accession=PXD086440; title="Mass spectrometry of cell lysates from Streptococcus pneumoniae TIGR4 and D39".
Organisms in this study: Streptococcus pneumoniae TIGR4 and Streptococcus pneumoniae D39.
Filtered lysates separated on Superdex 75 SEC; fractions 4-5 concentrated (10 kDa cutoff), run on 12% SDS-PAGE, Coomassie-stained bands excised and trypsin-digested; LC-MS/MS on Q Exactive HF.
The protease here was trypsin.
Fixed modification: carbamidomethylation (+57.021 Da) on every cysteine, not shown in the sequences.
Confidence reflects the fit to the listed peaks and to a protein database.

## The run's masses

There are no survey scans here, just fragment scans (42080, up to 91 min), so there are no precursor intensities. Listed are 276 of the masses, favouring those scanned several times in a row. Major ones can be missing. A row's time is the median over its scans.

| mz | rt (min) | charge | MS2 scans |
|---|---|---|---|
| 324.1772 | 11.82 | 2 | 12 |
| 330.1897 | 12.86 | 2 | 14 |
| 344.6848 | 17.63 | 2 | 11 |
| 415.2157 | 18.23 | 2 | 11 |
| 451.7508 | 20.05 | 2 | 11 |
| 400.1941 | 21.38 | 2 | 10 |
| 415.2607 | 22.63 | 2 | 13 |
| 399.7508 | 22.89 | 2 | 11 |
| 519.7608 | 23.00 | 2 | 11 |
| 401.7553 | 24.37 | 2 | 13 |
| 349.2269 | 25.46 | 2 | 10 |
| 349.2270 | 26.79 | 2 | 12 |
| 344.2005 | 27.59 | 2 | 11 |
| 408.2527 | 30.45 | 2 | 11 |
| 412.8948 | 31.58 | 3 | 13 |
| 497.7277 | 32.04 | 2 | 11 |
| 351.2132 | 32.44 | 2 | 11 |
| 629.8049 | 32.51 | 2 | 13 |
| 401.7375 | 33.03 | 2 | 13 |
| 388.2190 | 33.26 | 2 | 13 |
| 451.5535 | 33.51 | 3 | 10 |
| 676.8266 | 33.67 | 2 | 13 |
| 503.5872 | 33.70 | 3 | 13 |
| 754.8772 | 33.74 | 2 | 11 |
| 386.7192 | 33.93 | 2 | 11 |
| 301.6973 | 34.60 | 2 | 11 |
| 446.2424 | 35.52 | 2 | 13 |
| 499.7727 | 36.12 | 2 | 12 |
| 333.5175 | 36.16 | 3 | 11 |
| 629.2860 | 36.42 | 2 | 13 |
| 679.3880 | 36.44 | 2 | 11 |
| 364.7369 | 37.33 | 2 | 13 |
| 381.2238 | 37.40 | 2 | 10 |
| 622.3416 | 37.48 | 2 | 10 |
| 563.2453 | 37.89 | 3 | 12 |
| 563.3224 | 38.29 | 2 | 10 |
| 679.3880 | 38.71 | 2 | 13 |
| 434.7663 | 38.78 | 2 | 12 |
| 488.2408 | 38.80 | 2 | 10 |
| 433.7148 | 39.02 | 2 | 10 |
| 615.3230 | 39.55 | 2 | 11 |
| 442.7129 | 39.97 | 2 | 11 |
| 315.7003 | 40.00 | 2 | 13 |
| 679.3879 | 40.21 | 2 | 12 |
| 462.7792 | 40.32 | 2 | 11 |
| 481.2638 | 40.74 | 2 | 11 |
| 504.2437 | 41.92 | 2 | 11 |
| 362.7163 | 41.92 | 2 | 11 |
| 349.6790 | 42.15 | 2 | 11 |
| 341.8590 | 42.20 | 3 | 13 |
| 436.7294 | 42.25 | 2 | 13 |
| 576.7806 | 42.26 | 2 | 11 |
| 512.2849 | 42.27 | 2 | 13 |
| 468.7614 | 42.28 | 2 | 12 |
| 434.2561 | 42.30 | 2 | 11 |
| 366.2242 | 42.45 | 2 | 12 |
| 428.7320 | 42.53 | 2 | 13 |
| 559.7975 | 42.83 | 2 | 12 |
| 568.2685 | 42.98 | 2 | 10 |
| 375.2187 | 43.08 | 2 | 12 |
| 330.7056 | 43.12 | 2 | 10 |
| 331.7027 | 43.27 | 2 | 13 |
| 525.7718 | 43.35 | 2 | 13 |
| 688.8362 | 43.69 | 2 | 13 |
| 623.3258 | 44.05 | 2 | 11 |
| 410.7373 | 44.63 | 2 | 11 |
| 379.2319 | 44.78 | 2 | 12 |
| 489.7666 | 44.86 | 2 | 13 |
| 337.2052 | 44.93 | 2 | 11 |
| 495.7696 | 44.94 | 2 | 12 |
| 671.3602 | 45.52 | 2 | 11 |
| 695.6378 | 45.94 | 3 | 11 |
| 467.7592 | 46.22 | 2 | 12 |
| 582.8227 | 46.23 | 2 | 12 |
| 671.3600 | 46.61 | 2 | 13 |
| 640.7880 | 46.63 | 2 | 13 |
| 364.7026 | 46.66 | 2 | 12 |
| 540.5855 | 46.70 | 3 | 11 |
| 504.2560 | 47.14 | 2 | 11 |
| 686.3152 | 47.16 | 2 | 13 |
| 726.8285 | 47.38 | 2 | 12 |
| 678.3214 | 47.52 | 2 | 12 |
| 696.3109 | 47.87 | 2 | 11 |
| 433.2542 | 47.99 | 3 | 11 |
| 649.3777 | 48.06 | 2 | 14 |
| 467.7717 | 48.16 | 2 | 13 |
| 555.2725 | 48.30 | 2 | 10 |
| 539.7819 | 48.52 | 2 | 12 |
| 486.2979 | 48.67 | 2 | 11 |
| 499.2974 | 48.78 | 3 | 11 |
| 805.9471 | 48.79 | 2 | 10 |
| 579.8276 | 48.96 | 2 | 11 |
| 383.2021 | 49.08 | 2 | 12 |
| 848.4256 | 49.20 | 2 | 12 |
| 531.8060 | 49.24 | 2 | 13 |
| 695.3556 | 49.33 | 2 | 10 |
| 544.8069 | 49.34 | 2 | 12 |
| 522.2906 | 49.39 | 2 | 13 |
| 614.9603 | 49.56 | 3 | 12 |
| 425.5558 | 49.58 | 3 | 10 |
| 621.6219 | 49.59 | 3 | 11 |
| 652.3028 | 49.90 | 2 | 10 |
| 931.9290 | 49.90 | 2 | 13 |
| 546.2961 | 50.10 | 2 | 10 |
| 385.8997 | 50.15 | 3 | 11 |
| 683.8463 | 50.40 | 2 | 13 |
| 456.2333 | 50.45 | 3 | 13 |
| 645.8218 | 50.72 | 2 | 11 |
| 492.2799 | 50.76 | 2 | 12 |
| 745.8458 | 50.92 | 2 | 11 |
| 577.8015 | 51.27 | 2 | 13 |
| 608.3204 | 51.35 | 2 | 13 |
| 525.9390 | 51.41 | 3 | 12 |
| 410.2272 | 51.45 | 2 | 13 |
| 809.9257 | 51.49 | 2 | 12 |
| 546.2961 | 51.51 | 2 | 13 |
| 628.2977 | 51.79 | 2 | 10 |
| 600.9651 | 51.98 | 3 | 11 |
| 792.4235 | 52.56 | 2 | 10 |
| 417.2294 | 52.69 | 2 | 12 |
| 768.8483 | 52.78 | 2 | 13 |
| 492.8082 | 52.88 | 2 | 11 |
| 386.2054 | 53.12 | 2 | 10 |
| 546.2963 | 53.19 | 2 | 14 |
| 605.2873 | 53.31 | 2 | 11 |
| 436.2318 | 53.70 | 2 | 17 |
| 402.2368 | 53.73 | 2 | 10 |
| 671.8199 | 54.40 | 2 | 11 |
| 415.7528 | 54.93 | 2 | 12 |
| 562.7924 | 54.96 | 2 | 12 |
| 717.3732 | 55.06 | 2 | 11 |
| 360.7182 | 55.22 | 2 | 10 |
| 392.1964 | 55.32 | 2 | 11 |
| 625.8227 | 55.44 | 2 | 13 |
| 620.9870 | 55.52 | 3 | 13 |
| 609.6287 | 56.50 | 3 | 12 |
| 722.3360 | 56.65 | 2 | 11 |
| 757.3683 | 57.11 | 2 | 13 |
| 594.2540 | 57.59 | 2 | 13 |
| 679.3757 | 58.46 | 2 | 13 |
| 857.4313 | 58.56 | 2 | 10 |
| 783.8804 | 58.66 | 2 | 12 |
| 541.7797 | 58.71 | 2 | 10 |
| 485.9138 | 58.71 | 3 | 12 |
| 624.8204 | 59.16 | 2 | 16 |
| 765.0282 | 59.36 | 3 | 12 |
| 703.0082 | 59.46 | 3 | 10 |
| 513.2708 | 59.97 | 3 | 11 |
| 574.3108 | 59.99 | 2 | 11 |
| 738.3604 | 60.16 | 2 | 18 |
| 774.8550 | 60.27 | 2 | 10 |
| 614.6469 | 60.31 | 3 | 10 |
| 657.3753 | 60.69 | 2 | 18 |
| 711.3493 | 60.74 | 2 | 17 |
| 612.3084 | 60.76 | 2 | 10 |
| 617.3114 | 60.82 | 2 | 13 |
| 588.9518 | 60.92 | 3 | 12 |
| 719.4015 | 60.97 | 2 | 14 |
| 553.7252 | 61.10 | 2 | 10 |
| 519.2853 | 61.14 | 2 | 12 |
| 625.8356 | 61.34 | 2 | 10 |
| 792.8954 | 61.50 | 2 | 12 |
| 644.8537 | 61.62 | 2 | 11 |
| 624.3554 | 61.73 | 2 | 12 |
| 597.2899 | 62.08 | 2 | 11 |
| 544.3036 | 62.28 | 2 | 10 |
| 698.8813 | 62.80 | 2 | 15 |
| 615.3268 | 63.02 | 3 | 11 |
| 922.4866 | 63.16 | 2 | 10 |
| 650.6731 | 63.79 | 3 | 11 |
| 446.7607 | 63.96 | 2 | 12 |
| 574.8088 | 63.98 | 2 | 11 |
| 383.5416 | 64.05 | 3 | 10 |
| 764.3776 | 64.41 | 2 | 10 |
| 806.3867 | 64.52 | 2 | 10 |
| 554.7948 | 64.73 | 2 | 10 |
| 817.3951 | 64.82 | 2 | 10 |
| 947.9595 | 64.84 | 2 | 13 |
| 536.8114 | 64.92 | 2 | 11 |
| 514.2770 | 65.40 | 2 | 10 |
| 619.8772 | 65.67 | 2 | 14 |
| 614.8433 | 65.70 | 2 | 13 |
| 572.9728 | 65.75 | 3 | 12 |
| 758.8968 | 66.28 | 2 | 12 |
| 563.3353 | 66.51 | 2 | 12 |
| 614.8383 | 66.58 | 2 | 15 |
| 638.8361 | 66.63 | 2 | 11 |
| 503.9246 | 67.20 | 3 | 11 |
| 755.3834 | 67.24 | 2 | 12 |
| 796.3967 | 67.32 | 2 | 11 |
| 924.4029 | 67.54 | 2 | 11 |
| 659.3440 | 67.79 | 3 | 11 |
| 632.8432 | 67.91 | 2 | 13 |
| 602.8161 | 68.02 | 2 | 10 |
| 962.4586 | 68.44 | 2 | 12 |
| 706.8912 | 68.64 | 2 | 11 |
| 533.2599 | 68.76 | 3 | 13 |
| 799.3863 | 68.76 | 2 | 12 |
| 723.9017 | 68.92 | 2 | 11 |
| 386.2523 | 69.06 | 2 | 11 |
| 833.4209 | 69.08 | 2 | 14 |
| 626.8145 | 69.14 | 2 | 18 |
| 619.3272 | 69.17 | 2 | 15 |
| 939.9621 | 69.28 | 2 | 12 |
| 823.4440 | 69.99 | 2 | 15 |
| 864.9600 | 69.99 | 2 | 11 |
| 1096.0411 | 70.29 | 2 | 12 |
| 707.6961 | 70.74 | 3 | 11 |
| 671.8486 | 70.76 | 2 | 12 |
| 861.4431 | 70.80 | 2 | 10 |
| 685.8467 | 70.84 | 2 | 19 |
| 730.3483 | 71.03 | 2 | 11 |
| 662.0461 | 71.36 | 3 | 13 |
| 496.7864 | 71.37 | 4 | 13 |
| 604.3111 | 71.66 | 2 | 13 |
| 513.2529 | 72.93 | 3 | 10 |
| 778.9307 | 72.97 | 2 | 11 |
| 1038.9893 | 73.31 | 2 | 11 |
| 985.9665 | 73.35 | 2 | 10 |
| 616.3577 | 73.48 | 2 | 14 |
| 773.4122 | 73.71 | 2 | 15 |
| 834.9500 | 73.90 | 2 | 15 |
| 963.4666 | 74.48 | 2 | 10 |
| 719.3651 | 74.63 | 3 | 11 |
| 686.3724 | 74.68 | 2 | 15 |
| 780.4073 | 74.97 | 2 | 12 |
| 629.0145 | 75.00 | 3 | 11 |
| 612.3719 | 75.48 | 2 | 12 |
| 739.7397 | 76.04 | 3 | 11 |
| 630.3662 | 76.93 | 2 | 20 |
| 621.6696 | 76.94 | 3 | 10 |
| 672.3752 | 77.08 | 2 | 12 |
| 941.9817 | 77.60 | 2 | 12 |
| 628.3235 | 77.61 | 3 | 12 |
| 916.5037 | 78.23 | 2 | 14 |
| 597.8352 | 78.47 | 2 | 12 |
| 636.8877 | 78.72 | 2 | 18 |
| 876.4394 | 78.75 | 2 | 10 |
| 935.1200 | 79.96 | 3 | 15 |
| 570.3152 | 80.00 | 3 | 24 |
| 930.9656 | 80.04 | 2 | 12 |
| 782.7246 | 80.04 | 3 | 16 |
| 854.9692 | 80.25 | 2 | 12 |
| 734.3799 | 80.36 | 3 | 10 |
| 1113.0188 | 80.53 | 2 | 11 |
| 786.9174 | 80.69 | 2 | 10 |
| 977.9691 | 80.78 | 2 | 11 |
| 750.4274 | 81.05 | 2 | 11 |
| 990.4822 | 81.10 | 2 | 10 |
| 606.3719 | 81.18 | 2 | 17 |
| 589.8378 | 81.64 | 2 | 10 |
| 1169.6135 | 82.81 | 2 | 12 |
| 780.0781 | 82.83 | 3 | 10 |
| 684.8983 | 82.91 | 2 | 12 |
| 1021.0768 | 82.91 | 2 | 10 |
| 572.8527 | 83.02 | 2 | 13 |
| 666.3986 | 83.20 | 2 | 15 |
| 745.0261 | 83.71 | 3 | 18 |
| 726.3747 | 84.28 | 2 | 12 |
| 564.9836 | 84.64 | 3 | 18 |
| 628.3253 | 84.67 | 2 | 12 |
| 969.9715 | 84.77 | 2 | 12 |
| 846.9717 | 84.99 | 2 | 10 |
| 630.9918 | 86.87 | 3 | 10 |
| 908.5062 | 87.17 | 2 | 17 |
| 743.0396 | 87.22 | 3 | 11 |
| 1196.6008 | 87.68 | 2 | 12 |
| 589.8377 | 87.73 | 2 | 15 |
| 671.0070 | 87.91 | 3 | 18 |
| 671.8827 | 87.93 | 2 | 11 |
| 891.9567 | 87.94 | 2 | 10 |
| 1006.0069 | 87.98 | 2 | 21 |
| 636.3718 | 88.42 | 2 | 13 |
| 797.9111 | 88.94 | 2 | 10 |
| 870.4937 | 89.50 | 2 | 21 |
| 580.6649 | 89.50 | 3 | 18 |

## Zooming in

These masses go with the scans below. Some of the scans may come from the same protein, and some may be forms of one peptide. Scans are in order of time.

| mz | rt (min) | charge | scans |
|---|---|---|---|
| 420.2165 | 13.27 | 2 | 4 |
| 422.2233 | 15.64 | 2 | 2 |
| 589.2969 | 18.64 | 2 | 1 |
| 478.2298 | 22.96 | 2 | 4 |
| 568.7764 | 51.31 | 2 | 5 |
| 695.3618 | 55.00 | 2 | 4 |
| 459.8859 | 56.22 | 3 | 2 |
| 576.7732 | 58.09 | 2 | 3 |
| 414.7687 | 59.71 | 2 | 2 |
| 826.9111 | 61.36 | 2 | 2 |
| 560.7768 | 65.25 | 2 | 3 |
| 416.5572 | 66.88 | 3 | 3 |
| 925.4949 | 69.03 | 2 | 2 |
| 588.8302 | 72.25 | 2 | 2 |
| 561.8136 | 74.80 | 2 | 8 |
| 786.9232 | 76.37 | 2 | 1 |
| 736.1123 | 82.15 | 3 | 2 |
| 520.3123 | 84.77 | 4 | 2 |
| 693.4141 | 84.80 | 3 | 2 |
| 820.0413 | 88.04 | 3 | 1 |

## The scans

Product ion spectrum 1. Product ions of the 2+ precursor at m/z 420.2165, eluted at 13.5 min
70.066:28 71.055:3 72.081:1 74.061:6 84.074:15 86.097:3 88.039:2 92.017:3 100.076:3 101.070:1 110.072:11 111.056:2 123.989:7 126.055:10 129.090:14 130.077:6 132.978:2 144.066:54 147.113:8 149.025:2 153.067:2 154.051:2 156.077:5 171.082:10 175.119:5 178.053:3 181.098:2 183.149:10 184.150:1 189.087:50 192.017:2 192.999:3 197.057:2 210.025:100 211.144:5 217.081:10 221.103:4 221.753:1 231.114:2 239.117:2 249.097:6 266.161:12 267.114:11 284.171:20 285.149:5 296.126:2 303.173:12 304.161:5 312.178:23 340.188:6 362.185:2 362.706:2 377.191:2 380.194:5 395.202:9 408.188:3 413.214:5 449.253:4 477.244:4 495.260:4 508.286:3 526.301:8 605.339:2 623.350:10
Annotation: 70.066: immonium P | 74.061: immonium T | 86.097: immonium L/I | 88.039: a1 | 110.072: immonium H | 147.113: y1 | 189.087: a2 | 217.081: b2 | 266.161: y2-H2O | 284.171: y2 | 296.126: b3-H2O | 303.173: y5-H2O^2 | 312.178: y5^2 | 340.188: internal-PLE | 362.706: y6^2 | 380.194: internal-LEH | 395.202: y3-H2O | 413.214: y3 | 477.244: internal-PLEH | 508.286: y4-H2O | 526.301: y4 | 605.339: y5-H2O | 623.350: y5
Hits: {"DTPLEHK": "99%"}
Source protein: DNA-directed RNA polymerase subunit beta' (rpoC, Q04IK7)

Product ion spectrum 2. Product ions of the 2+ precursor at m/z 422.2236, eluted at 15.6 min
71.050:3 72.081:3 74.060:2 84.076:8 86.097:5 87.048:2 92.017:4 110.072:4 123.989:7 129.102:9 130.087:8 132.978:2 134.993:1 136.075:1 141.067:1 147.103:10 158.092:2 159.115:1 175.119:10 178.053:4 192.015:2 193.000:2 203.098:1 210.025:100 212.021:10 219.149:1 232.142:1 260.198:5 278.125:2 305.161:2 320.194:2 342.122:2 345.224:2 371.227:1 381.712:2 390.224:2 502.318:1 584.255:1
Annotation: 86.097: immonium L/I | 110.072: immonium H | 129.102: y1-H2O | 130.087: y1-NH3 | 141.067: b2-CH4SO | 260.198: y2 | 278.125: b3-CH4SO | 320.194: y5^2 | 342.122: b3 | 371.227: y3-H2O | 390.224: p-CH4SO^2 | 502.318: y4 | 584.255: b5
Hits: {"M[Oxidation]GHIELK": "90%"}
Source protein: DNA-directed RNA polymerase subunit beta' (rpoC, Q04IK7)

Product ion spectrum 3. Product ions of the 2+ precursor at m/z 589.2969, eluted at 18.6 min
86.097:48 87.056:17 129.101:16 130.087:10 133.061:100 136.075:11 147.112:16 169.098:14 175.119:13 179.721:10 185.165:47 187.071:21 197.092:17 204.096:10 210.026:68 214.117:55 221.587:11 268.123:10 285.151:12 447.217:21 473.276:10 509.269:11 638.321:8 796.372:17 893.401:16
Annotation: 87.056: immonium N | 129.101: y1-H2O | 130.087: y1-NH3 | 147.112: y1 | 197.092: b2-NH3 | 214.117: b2 | 268.123: b3-NH3 | 285.151: b3 | 447.217: y8^2 | 509.269: y4 | 638.321: y5 | 796.372: y7
Hits: {"VNAPSAENTFK": "99%"}
Source protein: ATP-dependent Clp protease, ATP-binding subunit (SP_0338, A0A0H2UNL3)

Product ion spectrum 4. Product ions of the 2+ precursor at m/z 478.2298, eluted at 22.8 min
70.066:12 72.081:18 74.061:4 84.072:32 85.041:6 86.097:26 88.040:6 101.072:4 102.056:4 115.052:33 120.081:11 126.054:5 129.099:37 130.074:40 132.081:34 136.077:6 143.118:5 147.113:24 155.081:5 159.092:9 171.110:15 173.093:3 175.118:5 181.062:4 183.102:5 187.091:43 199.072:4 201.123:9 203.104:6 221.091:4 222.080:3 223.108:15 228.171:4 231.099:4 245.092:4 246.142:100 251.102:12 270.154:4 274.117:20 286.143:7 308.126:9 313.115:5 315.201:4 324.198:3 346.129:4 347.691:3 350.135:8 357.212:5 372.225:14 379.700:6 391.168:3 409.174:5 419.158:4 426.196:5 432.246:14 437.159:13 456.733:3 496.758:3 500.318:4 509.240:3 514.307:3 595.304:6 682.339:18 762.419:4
Annotation: 72.081: immonium V | 102.056: immonium E | 136.077: immonium Y | 147.113: y1 | 159.092: immonium W | 228.171: y2-H2O | 274.117: b2 | 357.212: y3-H2O | 426.196: y7-NH3^2 | 432.246: y4 | 595.304: y5 | 682.339: y6
Hits: {"SWSYGEVK": "98%"}
Source protein: DNA-directed RNA polymerase subunit beta' (rpoC, Q04IK7)

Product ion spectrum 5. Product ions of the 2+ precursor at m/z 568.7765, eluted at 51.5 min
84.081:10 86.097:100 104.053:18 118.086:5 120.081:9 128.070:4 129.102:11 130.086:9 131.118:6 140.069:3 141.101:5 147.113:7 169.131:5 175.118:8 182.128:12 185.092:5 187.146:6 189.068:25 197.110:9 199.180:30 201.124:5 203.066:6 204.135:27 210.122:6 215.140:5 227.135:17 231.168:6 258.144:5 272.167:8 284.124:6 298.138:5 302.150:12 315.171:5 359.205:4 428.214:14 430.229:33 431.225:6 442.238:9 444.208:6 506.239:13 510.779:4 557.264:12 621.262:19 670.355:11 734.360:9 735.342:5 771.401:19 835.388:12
Annotation: 86.097: immonium L/I | 104.053: immonium M | 175.118: y1 | 189.068: b2 | 272.167: y2 | 302.150: b3 | 359.205: y3 | 442.238: y4-CH4SO | 506.239: y4 | 557.264: y5-CH4SO | 621.262: y5 | 734.360: y6 | 771.401: y7-CH4SO | 835.388: y7
Hits: {"MGLTLDM[Oxidation]SPR": "99%"}
Source protein: DNA-directed RNA polymerase subunit beta' (rpoC, Q04IK7)

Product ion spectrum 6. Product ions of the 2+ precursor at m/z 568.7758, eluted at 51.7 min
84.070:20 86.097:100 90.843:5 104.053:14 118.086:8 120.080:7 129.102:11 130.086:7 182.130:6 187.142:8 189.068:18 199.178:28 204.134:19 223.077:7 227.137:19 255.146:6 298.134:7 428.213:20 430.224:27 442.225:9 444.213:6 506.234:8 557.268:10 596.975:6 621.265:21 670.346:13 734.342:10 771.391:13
The same precursor as scan 5 and at about the same time. Recurring here: scan 5's b2, y4 and y5.
Annotation: 86.097: immonium L/I | 104.053: immonium M | 189.068: b2 | 255.146: y2-NH3 | 506.234: y4 | 557.268: y5-CH4SO | 621.265: y5 | 734.342: y6
Hits: {"MGLTLDM[Oxidation]SPR": "90%"}
Source protein: DNA-directed RNA polymerase subunit beta' (rpoC, Q04IK7)

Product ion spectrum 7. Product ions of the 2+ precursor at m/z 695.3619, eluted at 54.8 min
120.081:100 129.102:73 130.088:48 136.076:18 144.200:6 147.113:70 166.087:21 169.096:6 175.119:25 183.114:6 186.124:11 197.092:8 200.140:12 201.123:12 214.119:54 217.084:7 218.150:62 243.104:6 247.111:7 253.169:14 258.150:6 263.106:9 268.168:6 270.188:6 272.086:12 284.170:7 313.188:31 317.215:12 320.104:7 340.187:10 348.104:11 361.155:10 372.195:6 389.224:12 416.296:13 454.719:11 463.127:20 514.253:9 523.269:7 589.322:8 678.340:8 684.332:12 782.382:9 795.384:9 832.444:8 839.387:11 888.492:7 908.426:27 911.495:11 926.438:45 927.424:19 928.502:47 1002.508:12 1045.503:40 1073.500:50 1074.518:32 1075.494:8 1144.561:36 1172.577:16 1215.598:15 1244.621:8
Annotation: 120.081: immonium F | 129.102: y1-H2O | 130.088: y1-NH3 | 136.076: immonium Y | 147.113: y1 | 200.140: y2-H2O | 201.123: y2-NH3 | 218.150: y2 | 253.169: b2-NH3 | 270.188: b2 | 317.215: y3 | 454.719: b8-H2O^2 | 782.382: b6 | 908.426: b8-H2O | 926.438: b8 | 1073.500: b9 | 1172.577: b10
Hits: {"LREYGYGSFVAK": "99%"}
Source protein: DNA-directed RNA polymerase subunit beta' (rpoC, Q04IK7)

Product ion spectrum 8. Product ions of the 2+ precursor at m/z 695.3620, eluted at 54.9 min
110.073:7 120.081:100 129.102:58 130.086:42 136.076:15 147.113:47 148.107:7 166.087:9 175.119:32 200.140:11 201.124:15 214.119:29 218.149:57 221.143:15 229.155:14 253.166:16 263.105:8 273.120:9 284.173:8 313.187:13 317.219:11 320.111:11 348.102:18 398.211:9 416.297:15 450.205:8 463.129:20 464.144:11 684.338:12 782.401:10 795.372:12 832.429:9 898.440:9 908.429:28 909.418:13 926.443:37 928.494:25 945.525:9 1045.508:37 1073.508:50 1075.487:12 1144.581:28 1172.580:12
Same precursor as scan 7 and at about the same time. The peaks in common include that scan's b8, b9, b10, y1, y2 and y3.
Annotation: 120.081: immonium F | 129.102: y1-H2O | 130.086: y1-NH3 | 136.076: immonium Y | 147.113: y1 | 200.140: y2-H2O | 201.124: y2-NH3 | 218.149: y2 | 253.166: b2-NH3 | 317.219: y3 | 898.440: a8 | 908.429: b8-H2O | 909.418: b8-NH3 | 926.443: b8 | 1045.508: a9 | 1073.508: b9 | 1144.581: a10 | 1172.580: b10
Hits: {"LREYGYGSFVAK": "90%"}
Source protein: DNA-directed RNA polymerase subunit beta' (rpoC, Q04IK7)

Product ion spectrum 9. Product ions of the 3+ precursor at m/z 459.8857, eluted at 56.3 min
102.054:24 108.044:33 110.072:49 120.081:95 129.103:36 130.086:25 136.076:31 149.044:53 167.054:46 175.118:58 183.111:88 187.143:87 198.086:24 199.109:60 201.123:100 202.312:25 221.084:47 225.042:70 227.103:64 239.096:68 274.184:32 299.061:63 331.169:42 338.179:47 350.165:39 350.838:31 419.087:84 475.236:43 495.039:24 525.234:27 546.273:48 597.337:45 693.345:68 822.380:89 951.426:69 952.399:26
Annotation: 102.054: a1 | 110.072: immonium H | 120.081: immonium F | 136.076: immonium Y | 175.118: y1 | 201.123: a2 | 338.179: y2 | 350.165: y8^3 | 475.236: y3 | 546.273: y4 | 693.345: y5 | 822.380: y6 | 951.426: y7
Hits: {"EVTPEEFAHYR": "99%"}
Source protein: ATP-dependent Clp protease, ATP-binding subunit (SP_0338, A0A0H2UNL3)

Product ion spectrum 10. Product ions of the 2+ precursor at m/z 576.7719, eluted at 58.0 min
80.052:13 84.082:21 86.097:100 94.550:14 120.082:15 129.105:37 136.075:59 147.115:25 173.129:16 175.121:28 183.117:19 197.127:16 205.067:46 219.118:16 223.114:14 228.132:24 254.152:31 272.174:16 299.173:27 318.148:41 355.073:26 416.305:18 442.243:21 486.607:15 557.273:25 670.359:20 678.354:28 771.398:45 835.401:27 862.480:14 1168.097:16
Against scan 5, the neutral mass is about 15.99 Da heavier. The peaks in common include scan 5's y1, y2 and y7. Moved by the same mass: that scan's b3 to 318.148.
Annotation: 86.097: immonium L/I | 175.121: y1 | 205.067: b2 | 254.152: b3-CH4SO | 272.174: y2 | 318.148: b3 | 442.243: y4-CH4SO | 557.273: y5-CH4SO | 670.359: y6-CH4SO | 835.401: y7
Hits: {"M[Oxidation]GLTLDM[Oxidation]SPR": "90%"}
Source protein: DNA-directed RNA polymerase subunit beta' (rpoC, Q04IK7)

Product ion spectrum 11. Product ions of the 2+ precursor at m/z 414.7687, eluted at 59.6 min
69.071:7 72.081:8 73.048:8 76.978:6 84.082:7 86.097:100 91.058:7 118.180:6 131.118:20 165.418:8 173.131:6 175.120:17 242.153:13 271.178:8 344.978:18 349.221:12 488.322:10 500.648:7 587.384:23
Annotation: 72.081: immonium V | 86.097: immonium L/I | 175.120: y1 | 242.153: b2 | 271.178: y2-NH3 | 349.221: y6-H2O^2 | 488.322: y4 | 587.384: y5
Hits: {"IQVSLIR": "98%"}
Source protein: Aminotransferase (araT, A0A0H2ZP06)

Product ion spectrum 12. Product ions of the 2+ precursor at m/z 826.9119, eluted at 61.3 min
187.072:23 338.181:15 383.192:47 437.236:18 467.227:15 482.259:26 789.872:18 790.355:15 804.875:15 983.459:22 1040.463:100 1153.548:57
Annotation: 187.072: b2 | 338.181: y2 | 383.192: b4-H2O | 467.227: y3 | 482.259: b5-H2O | 789.872: y14-NH3^2 | 983.459: y8 | 1040.463: y9 | 1153.548: y10
Hits: {"GELTVIGATTQDEYR": "90%"}
Source protein: ATP-dependent Clp protease, ATP-binding subunit (SP_0338, A0A0H2UNL3)

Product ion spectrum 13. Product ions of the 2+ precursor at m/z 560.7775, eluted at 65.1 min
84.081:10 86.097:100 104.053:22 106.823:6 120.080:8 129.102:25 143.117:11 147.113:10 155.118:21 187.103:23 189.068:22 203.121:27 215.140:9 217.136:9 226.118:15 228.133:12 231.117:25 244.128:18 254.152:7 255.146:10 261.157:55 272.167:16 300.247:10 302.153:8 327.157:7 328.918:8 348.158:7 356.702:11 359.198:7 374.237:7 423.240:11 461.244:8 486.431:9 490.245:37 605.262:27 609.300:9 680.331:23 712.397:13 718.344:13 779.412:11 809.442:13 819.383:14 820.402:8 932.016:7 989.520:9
Compared with scan 6, the neutral mass is about 16.00 Da lighter. The peaks in common include scan 6's b2. Shifted by that mass: that scan's y4 to 490.245, y5 to 605.262, y6 to 718.344.
Annotation: 86.097: immonium L/I | 104.053: immonium M | 189.068: b2 | 255.146: y2-NH3 | 272.167: y2 | 302.153: b3 | 359.198: y3 | 490.245: y4 | 605.262: y5 | 718.344: y6 | 819.383: y7 | 989.520: y9
Hits: {"MGLTLDMSPR": "99%"}
Source protein: DNA-directed RNA polymerase subunit beta' (rpoC, Q04IK7)

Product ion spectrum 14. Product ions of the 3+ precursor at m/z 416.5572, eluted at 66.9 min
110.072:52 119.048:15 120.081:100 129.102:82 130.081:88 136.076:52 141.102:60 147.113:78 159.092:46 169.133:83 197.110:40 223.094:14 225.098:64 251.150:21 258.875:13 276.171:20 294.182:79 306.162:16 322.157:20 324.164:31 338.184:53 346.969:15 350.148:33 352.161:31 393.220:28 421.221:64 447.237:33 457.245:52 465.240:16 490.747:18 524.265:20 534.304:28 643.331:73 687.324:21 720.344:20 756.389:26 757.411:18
Annotation: 110.072: immonium H | 120.081: immonium F | 129.102: y1-H2O | 136.076: immonium Y | 141.102: a2 | 147.113: y1 | 159.092: immonium W | 225.098: internal-SH | 251.150: internal-HI | 276.171: y2-H2O | 294.182: y2 | 322.157: internal-WY-CO | 338.184: internal-SHI | 350.148: internal-WY | 421.221: internal-PVSH | 447.237: y6^2 | 457.245: y3 | 524.265: internal-SHIW | 534.304: internal-PVSHI | 643.331: y4
Hits: {"APVSHIWYFK": "99%"}
Source protein: DNA-directed RNA polymerase subunit beta' (rpoC, Q04IK7)

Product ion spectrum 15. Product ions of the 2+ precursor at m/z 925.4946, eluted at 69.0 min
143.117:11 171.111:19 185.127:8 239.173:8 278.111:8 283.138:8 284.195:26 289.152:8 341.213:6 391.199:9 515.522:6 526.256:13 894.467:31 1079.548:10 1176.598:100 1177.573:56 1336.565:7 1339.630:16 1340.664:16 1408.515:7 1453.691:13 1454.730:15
Annotation: 143.117: a2 | 171.111: b2 | 278.111: internal-NY | 283.138: internal-PAN | 284.195: b3 | 341.213: internal-ILN | 526.256: y4 | 894.467: y8 | 1079.548: y10 | 1176.598: y11 | 1339.630: y12 | 1453.691: y13
Hits: {"AVILNYPANPTGITYSR": "90%"}
Source protein: Aminotransferase (araT, A0A0H2ZP06)

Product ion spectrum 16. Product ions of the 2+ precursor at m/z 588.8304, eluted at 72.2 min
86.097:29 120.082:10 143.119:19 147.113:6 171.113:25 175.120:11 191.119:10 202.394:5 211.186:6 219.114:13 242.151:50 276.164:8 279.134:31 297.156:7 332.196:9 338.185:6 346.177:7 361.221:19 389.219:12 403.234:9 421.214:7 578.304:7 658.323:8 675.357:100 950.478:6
Annotation: 86.097: immonium L/I | 120.082: immonium F | 143.119: a2 | 171.113: b2 | 175.120: y1 | 191.119: internal-AF-CO | 219.114: internal-AF | 242.151: b3 | 297.156: internal-PGAA | 332.196: internal-AFI | 338.185: y7^2 | 361.221: a4 | 389.219: b4 | 578.304: y6 | 675.357: y7
Hits: {"AVAFIPGAAFGR": "99%"}
Source protein: Aminotransferase (araT, A0A0H2ZP06)

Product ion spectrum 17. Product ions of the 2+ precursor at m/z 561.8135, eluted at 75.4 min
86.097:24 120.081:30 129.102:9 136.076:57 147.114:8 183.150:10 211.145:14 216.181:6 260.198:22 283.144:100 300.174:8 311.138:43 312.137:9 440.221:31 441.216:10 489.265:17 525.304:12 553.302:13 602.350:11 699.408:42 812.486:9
Annotation: 86.097: immonium L/I | 120.081: immonium F | 129.102: y1-H2O | 136.076: immonium Y | 147.114: y1 | 183.150: internal-LP-CO | 211.145: internal-LP | 260.198: y2 | 283.144: a2 | 311.138: b2 | 489.265: y5 | 553.302: p-NH3^2 | 602.350: y6 | 699.408: y7 | 812.486: y8
Hits: {"YFLPLGGDIK": "99%"}
Source protein: a variant or close relative of DNA-directed RNA polymerase subunit beta' (rpoC, Q04IK7)

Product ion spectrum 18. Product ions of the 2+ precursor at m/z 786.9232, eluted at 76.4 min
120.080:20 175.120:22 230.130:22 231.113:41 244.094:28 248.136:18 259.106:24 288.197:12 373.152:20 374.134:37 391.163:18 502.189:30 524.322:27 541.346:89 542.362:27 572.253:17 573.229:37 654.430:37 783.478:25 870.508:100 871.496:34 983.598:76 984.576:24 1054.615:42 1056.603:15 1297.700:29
Annotation: 120.080: immonium F | 175.120: y1 | 244.094: internal-DQ | 248.136: a2 | 259.106: b2-NH3 | 373.152: b3-H2O | 374.134: b3-NH3 | 391.163: b3 | 502.189: b4-NH3 | 524.322: y5-NH3 | 541.346: y5 | 572.253: b5-H2O | 573.229: b5-NH3 | 654.430: y6 | 783.478: y7 | 870.508: y8 | 983.598: y9 | 1054.615: y10 | 1297.700: y12
Hits: {"QFDQAISEIPGVLR": "99%"}
Source protein: a variant or close relative of Aminotransferase (araT, A0A0H2ZP06)

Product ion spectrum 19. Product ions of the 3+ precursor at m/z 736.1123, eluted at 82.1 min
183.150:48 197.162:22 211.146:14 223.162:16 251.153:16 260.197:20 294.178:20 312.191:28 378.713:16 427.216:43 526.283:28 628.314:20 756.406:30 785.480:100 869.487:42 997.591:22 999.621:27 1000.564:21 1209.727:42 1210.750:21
Annotation: 183.150: internal-PI-CO | 211.146: internal-PI | 251.153: internal-HL | 260.197: y2 | 312.191: internal-PIT | 378.713: b6^2 | 756.406: b6 | 785.480: y7 | 869.487: b7 | 997.591: b8 | 999.621: y9 | 1209.727: y11
Hits: {"KLETFHLKPITIPSELVLK": "90%"}
Source protein: Polysaccharide pyruvyl transferase domain-containing protein (SP_0355, A0A0H2UNJ0)

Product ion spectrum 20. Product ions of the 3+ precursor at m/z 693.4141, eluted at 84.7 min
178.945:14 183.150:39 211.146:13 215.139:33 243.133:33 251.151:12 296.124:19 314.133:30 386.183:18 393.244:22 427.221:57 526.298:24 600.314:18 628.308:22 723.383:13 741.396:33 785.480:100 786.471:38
Relative to scan 19, this peptide measures about 128.09 Da lighter. Recurring here: scan 19's y7. Shifted by that mass: that scan's b6 to 628.308 (b5 here), b7 to 741.396 (b6 here).
Annotation: 183.150: internal-PI-CO | 211.146: internal-PI | 215.139: a2 | 243.133: b2 | 251.151: internal-HL | 386.183: internal-TFH | 393.244: y7^2 | 427.221: internal-IPSE | 600.314: a5 | 628.308: b5 | 723.383: b6-H2O | 741.396: b6 | 785.480: y7
Hits: {"LETFHLKPITIPSELVLK": "60%", "other": "40%"}
Source protein: Polysaccharide pyruvyl transferase domain-containing protein (SP_0355, A0A0H2UNJ0), if the peptide is right

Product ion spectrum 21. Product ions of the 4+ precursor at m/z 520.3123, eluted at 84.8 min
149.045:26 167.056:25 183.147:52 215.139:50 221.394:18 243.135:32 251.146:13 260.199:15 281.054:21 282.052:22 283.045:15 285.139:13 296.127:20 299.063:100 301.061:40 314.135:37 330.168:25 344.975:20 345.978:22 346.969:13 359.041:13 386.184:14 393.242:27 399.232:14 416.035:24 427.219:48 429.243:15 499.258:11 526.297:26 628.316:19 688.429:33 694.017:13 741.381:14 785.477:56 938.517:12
Relative to scan 19, the neutral mass is about 128.09 Da lighter. Shared peaks include that scan's y2 and y7. Moved by the same mass: scan 19's b6 to 628.316 (b5 here), b7 to 741.381 (b6 here).
Annotation: 215.139: a2 | 243.135: b2 | 260.199: y2 | 296.127: internal-PSE-H2O | 314.135: internal-PSE | 330.168: internal-SEL | 386.184: internal-TFH | 393.242: y7^2 | 427.219: internal-IPSE | 628.316: b5 | 688.429: y6 | 741.381: b6 | 785.477: y7
Hits: {"LETFHLKPITIPSELVLK": "90%"}
Source protein: Polysaccharide pyruvyl transferase domain-containing protein (SP_0355, A0A0H2UNJ0)

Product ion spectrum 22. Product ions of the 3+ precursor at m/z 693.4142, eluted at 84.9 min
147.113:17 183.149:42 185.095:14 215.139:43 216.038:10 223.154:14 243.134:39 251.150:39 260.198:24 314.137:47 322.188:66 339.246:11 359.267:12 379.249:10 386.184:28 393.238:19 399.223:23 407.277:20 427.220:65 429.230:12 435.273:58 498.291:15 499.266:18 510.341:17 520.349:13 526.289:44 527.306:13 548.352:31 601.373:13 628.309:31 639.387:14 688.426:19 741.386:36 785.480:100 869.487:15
The same neutral mass as scan 21, at another charge and at about the same time. Shared peaks include scan 21's b2, b5, b6, y2, y6, y7 and y7^2.
Annotation: 147.113: y1 | 215.139: a2 | 243.134: b2 | 260.198: y2 | 314.137: internal-PSE | 359.267: y3 | 386.184: internal-TFH | 393.238: y7^2 | 399.223: internal-TIPS | 427.220: internal-IPSE | 499.266: internal-TFHL | 526.289: internal-PSELV | 628.309: b5 | 688.426: y6 | 741.386: b6 | 785.480: y7 | 869.487: b7
Hits: {"LETFHLKPITIPSELVLK": "99%"}
Source protein: Polysaccharide pyruvyl transferase domain-containing protein (SP_0355, A0A0H2UNJ0)

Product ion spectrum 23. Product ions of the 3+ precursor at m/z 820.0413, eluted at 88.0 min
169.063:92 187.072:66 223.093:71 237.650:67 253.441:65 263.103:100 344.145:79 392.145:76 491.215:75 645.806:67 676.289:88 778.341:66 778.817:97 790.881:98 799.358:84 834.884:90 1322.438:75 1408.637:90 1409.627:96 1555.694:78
Annotation: 169.063: b2-H2O | 187.072: b2 | 344.145: internal-DEV | 392.145: internal-FDE | 491.215: internal-FDEV | 676.289: y11^2 | 778.341: y13^2 | 834.884: y14^2
Hits: {"EGLFDEVIFGPTKDWECACGK": "60%", "other": "40%"}
Source protein: DNA-directed RNA polymerase subunit beta' (rpoC, Q04IK7), if the peptide is right

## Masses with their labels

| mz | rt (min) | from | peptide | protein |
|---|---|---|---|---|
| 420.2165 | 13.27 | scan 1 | DTPLEHK | rpoC |
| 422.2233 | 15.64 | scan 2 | M[Oxidation]GHIELK | rpoC |
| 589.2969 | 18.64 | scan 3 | VNAPSAENTFK | ATP-dependent Clp protease, ATP-binding subunit (A0A0H2UNL3) |
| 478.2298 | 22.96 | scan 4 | SWSYGEVK | rpoC |
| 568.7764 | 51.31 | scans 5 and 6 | MGLTLDM[Oxidation]SPR | rpoC |
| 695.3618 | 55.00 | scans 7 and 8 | LREYGYGSFVAK | rpoC |
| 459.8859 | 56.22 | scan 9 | EVTPEEFAHYR | ATP-dependent Clp protease, ATP-binding subunit (A0A0H2UNL3) |
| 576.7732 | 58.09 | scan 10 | M[Oxidation]GLTLDM[Oxidation]SPR | rpoC |
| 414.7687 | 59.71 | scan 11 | IQVSLIR | araT |
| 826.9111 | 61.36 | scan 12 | GELTVIGATTQDEYR | ATP-dependent Clp protease, ATP-binding subunit (A0A0H2UNL3) |
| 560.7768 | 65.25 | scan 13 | MGLTLDMSPR | rpoC |
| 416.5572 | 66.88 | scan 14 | APVSHIWYFK | rpoC |
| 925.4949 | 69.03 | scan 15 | AVILNYPANPTGITYSR | araT |
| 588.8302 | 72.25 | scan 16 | AVAFIPGAAFGR | araT |
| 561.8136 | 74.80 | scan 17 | YFLPLGGDIK | a variant or close relative of rpoC |
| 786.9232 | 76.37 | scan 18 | QFDQAISEIPGVLR | a variant or close relative of araT |
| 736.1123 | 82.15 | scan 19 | KLETFHLKPITIPSELVLK | Polysaccharide pyruvyl transferase domain-containing protein (A0A0H2UNJ0) |
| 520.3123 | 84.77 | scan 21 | LETFHLKPITIPSELVLK | Polysaccharide pyruvyl transferase domain-containing protein (A0A0H2UNJ0) |
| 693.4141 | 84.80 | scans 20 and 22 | LETFHLKPITIPSELVLK | Polysaccharide pyruvyl transferase domain-containing protein (A0A0H2UNJ0) |
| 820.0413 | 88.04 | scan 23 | EGLFDEVIFGPTKDWECACGK (uncertain) | rpoC, if the peptide is right |

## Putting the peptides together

- Scans 1, 2, 4, 5, 6, 7, 8, 10, 13, 14 and 17: 7 peptides of DNA-directed RNA polymerase subunit beta' (rpoC, Q04IK7) or of its close relatives. Scan 23 may belong here too.
- Scans 3, 9 and 12: 3 peptides of ATP-dependent Clp protease, ATP-binding subunit (SP_0338, A0A0H2UNL3). These scans cover residues 38-48, 223-237 and 255-265 of its 701 residues.
- Scans 11, 15, 16 and 18: 4 peptides of Aminotransferase (araT, A0A0H2ZP06) or of its close relatives.
- Scans 19, 21 and 22: 2 peptides of Polysaccharide pyruvyl transferase domain-containing protein (SP_0355, A0A0H2UNJ0). These scans cover residues 323-341 of its 360 residues. Scan 20 may belong here too.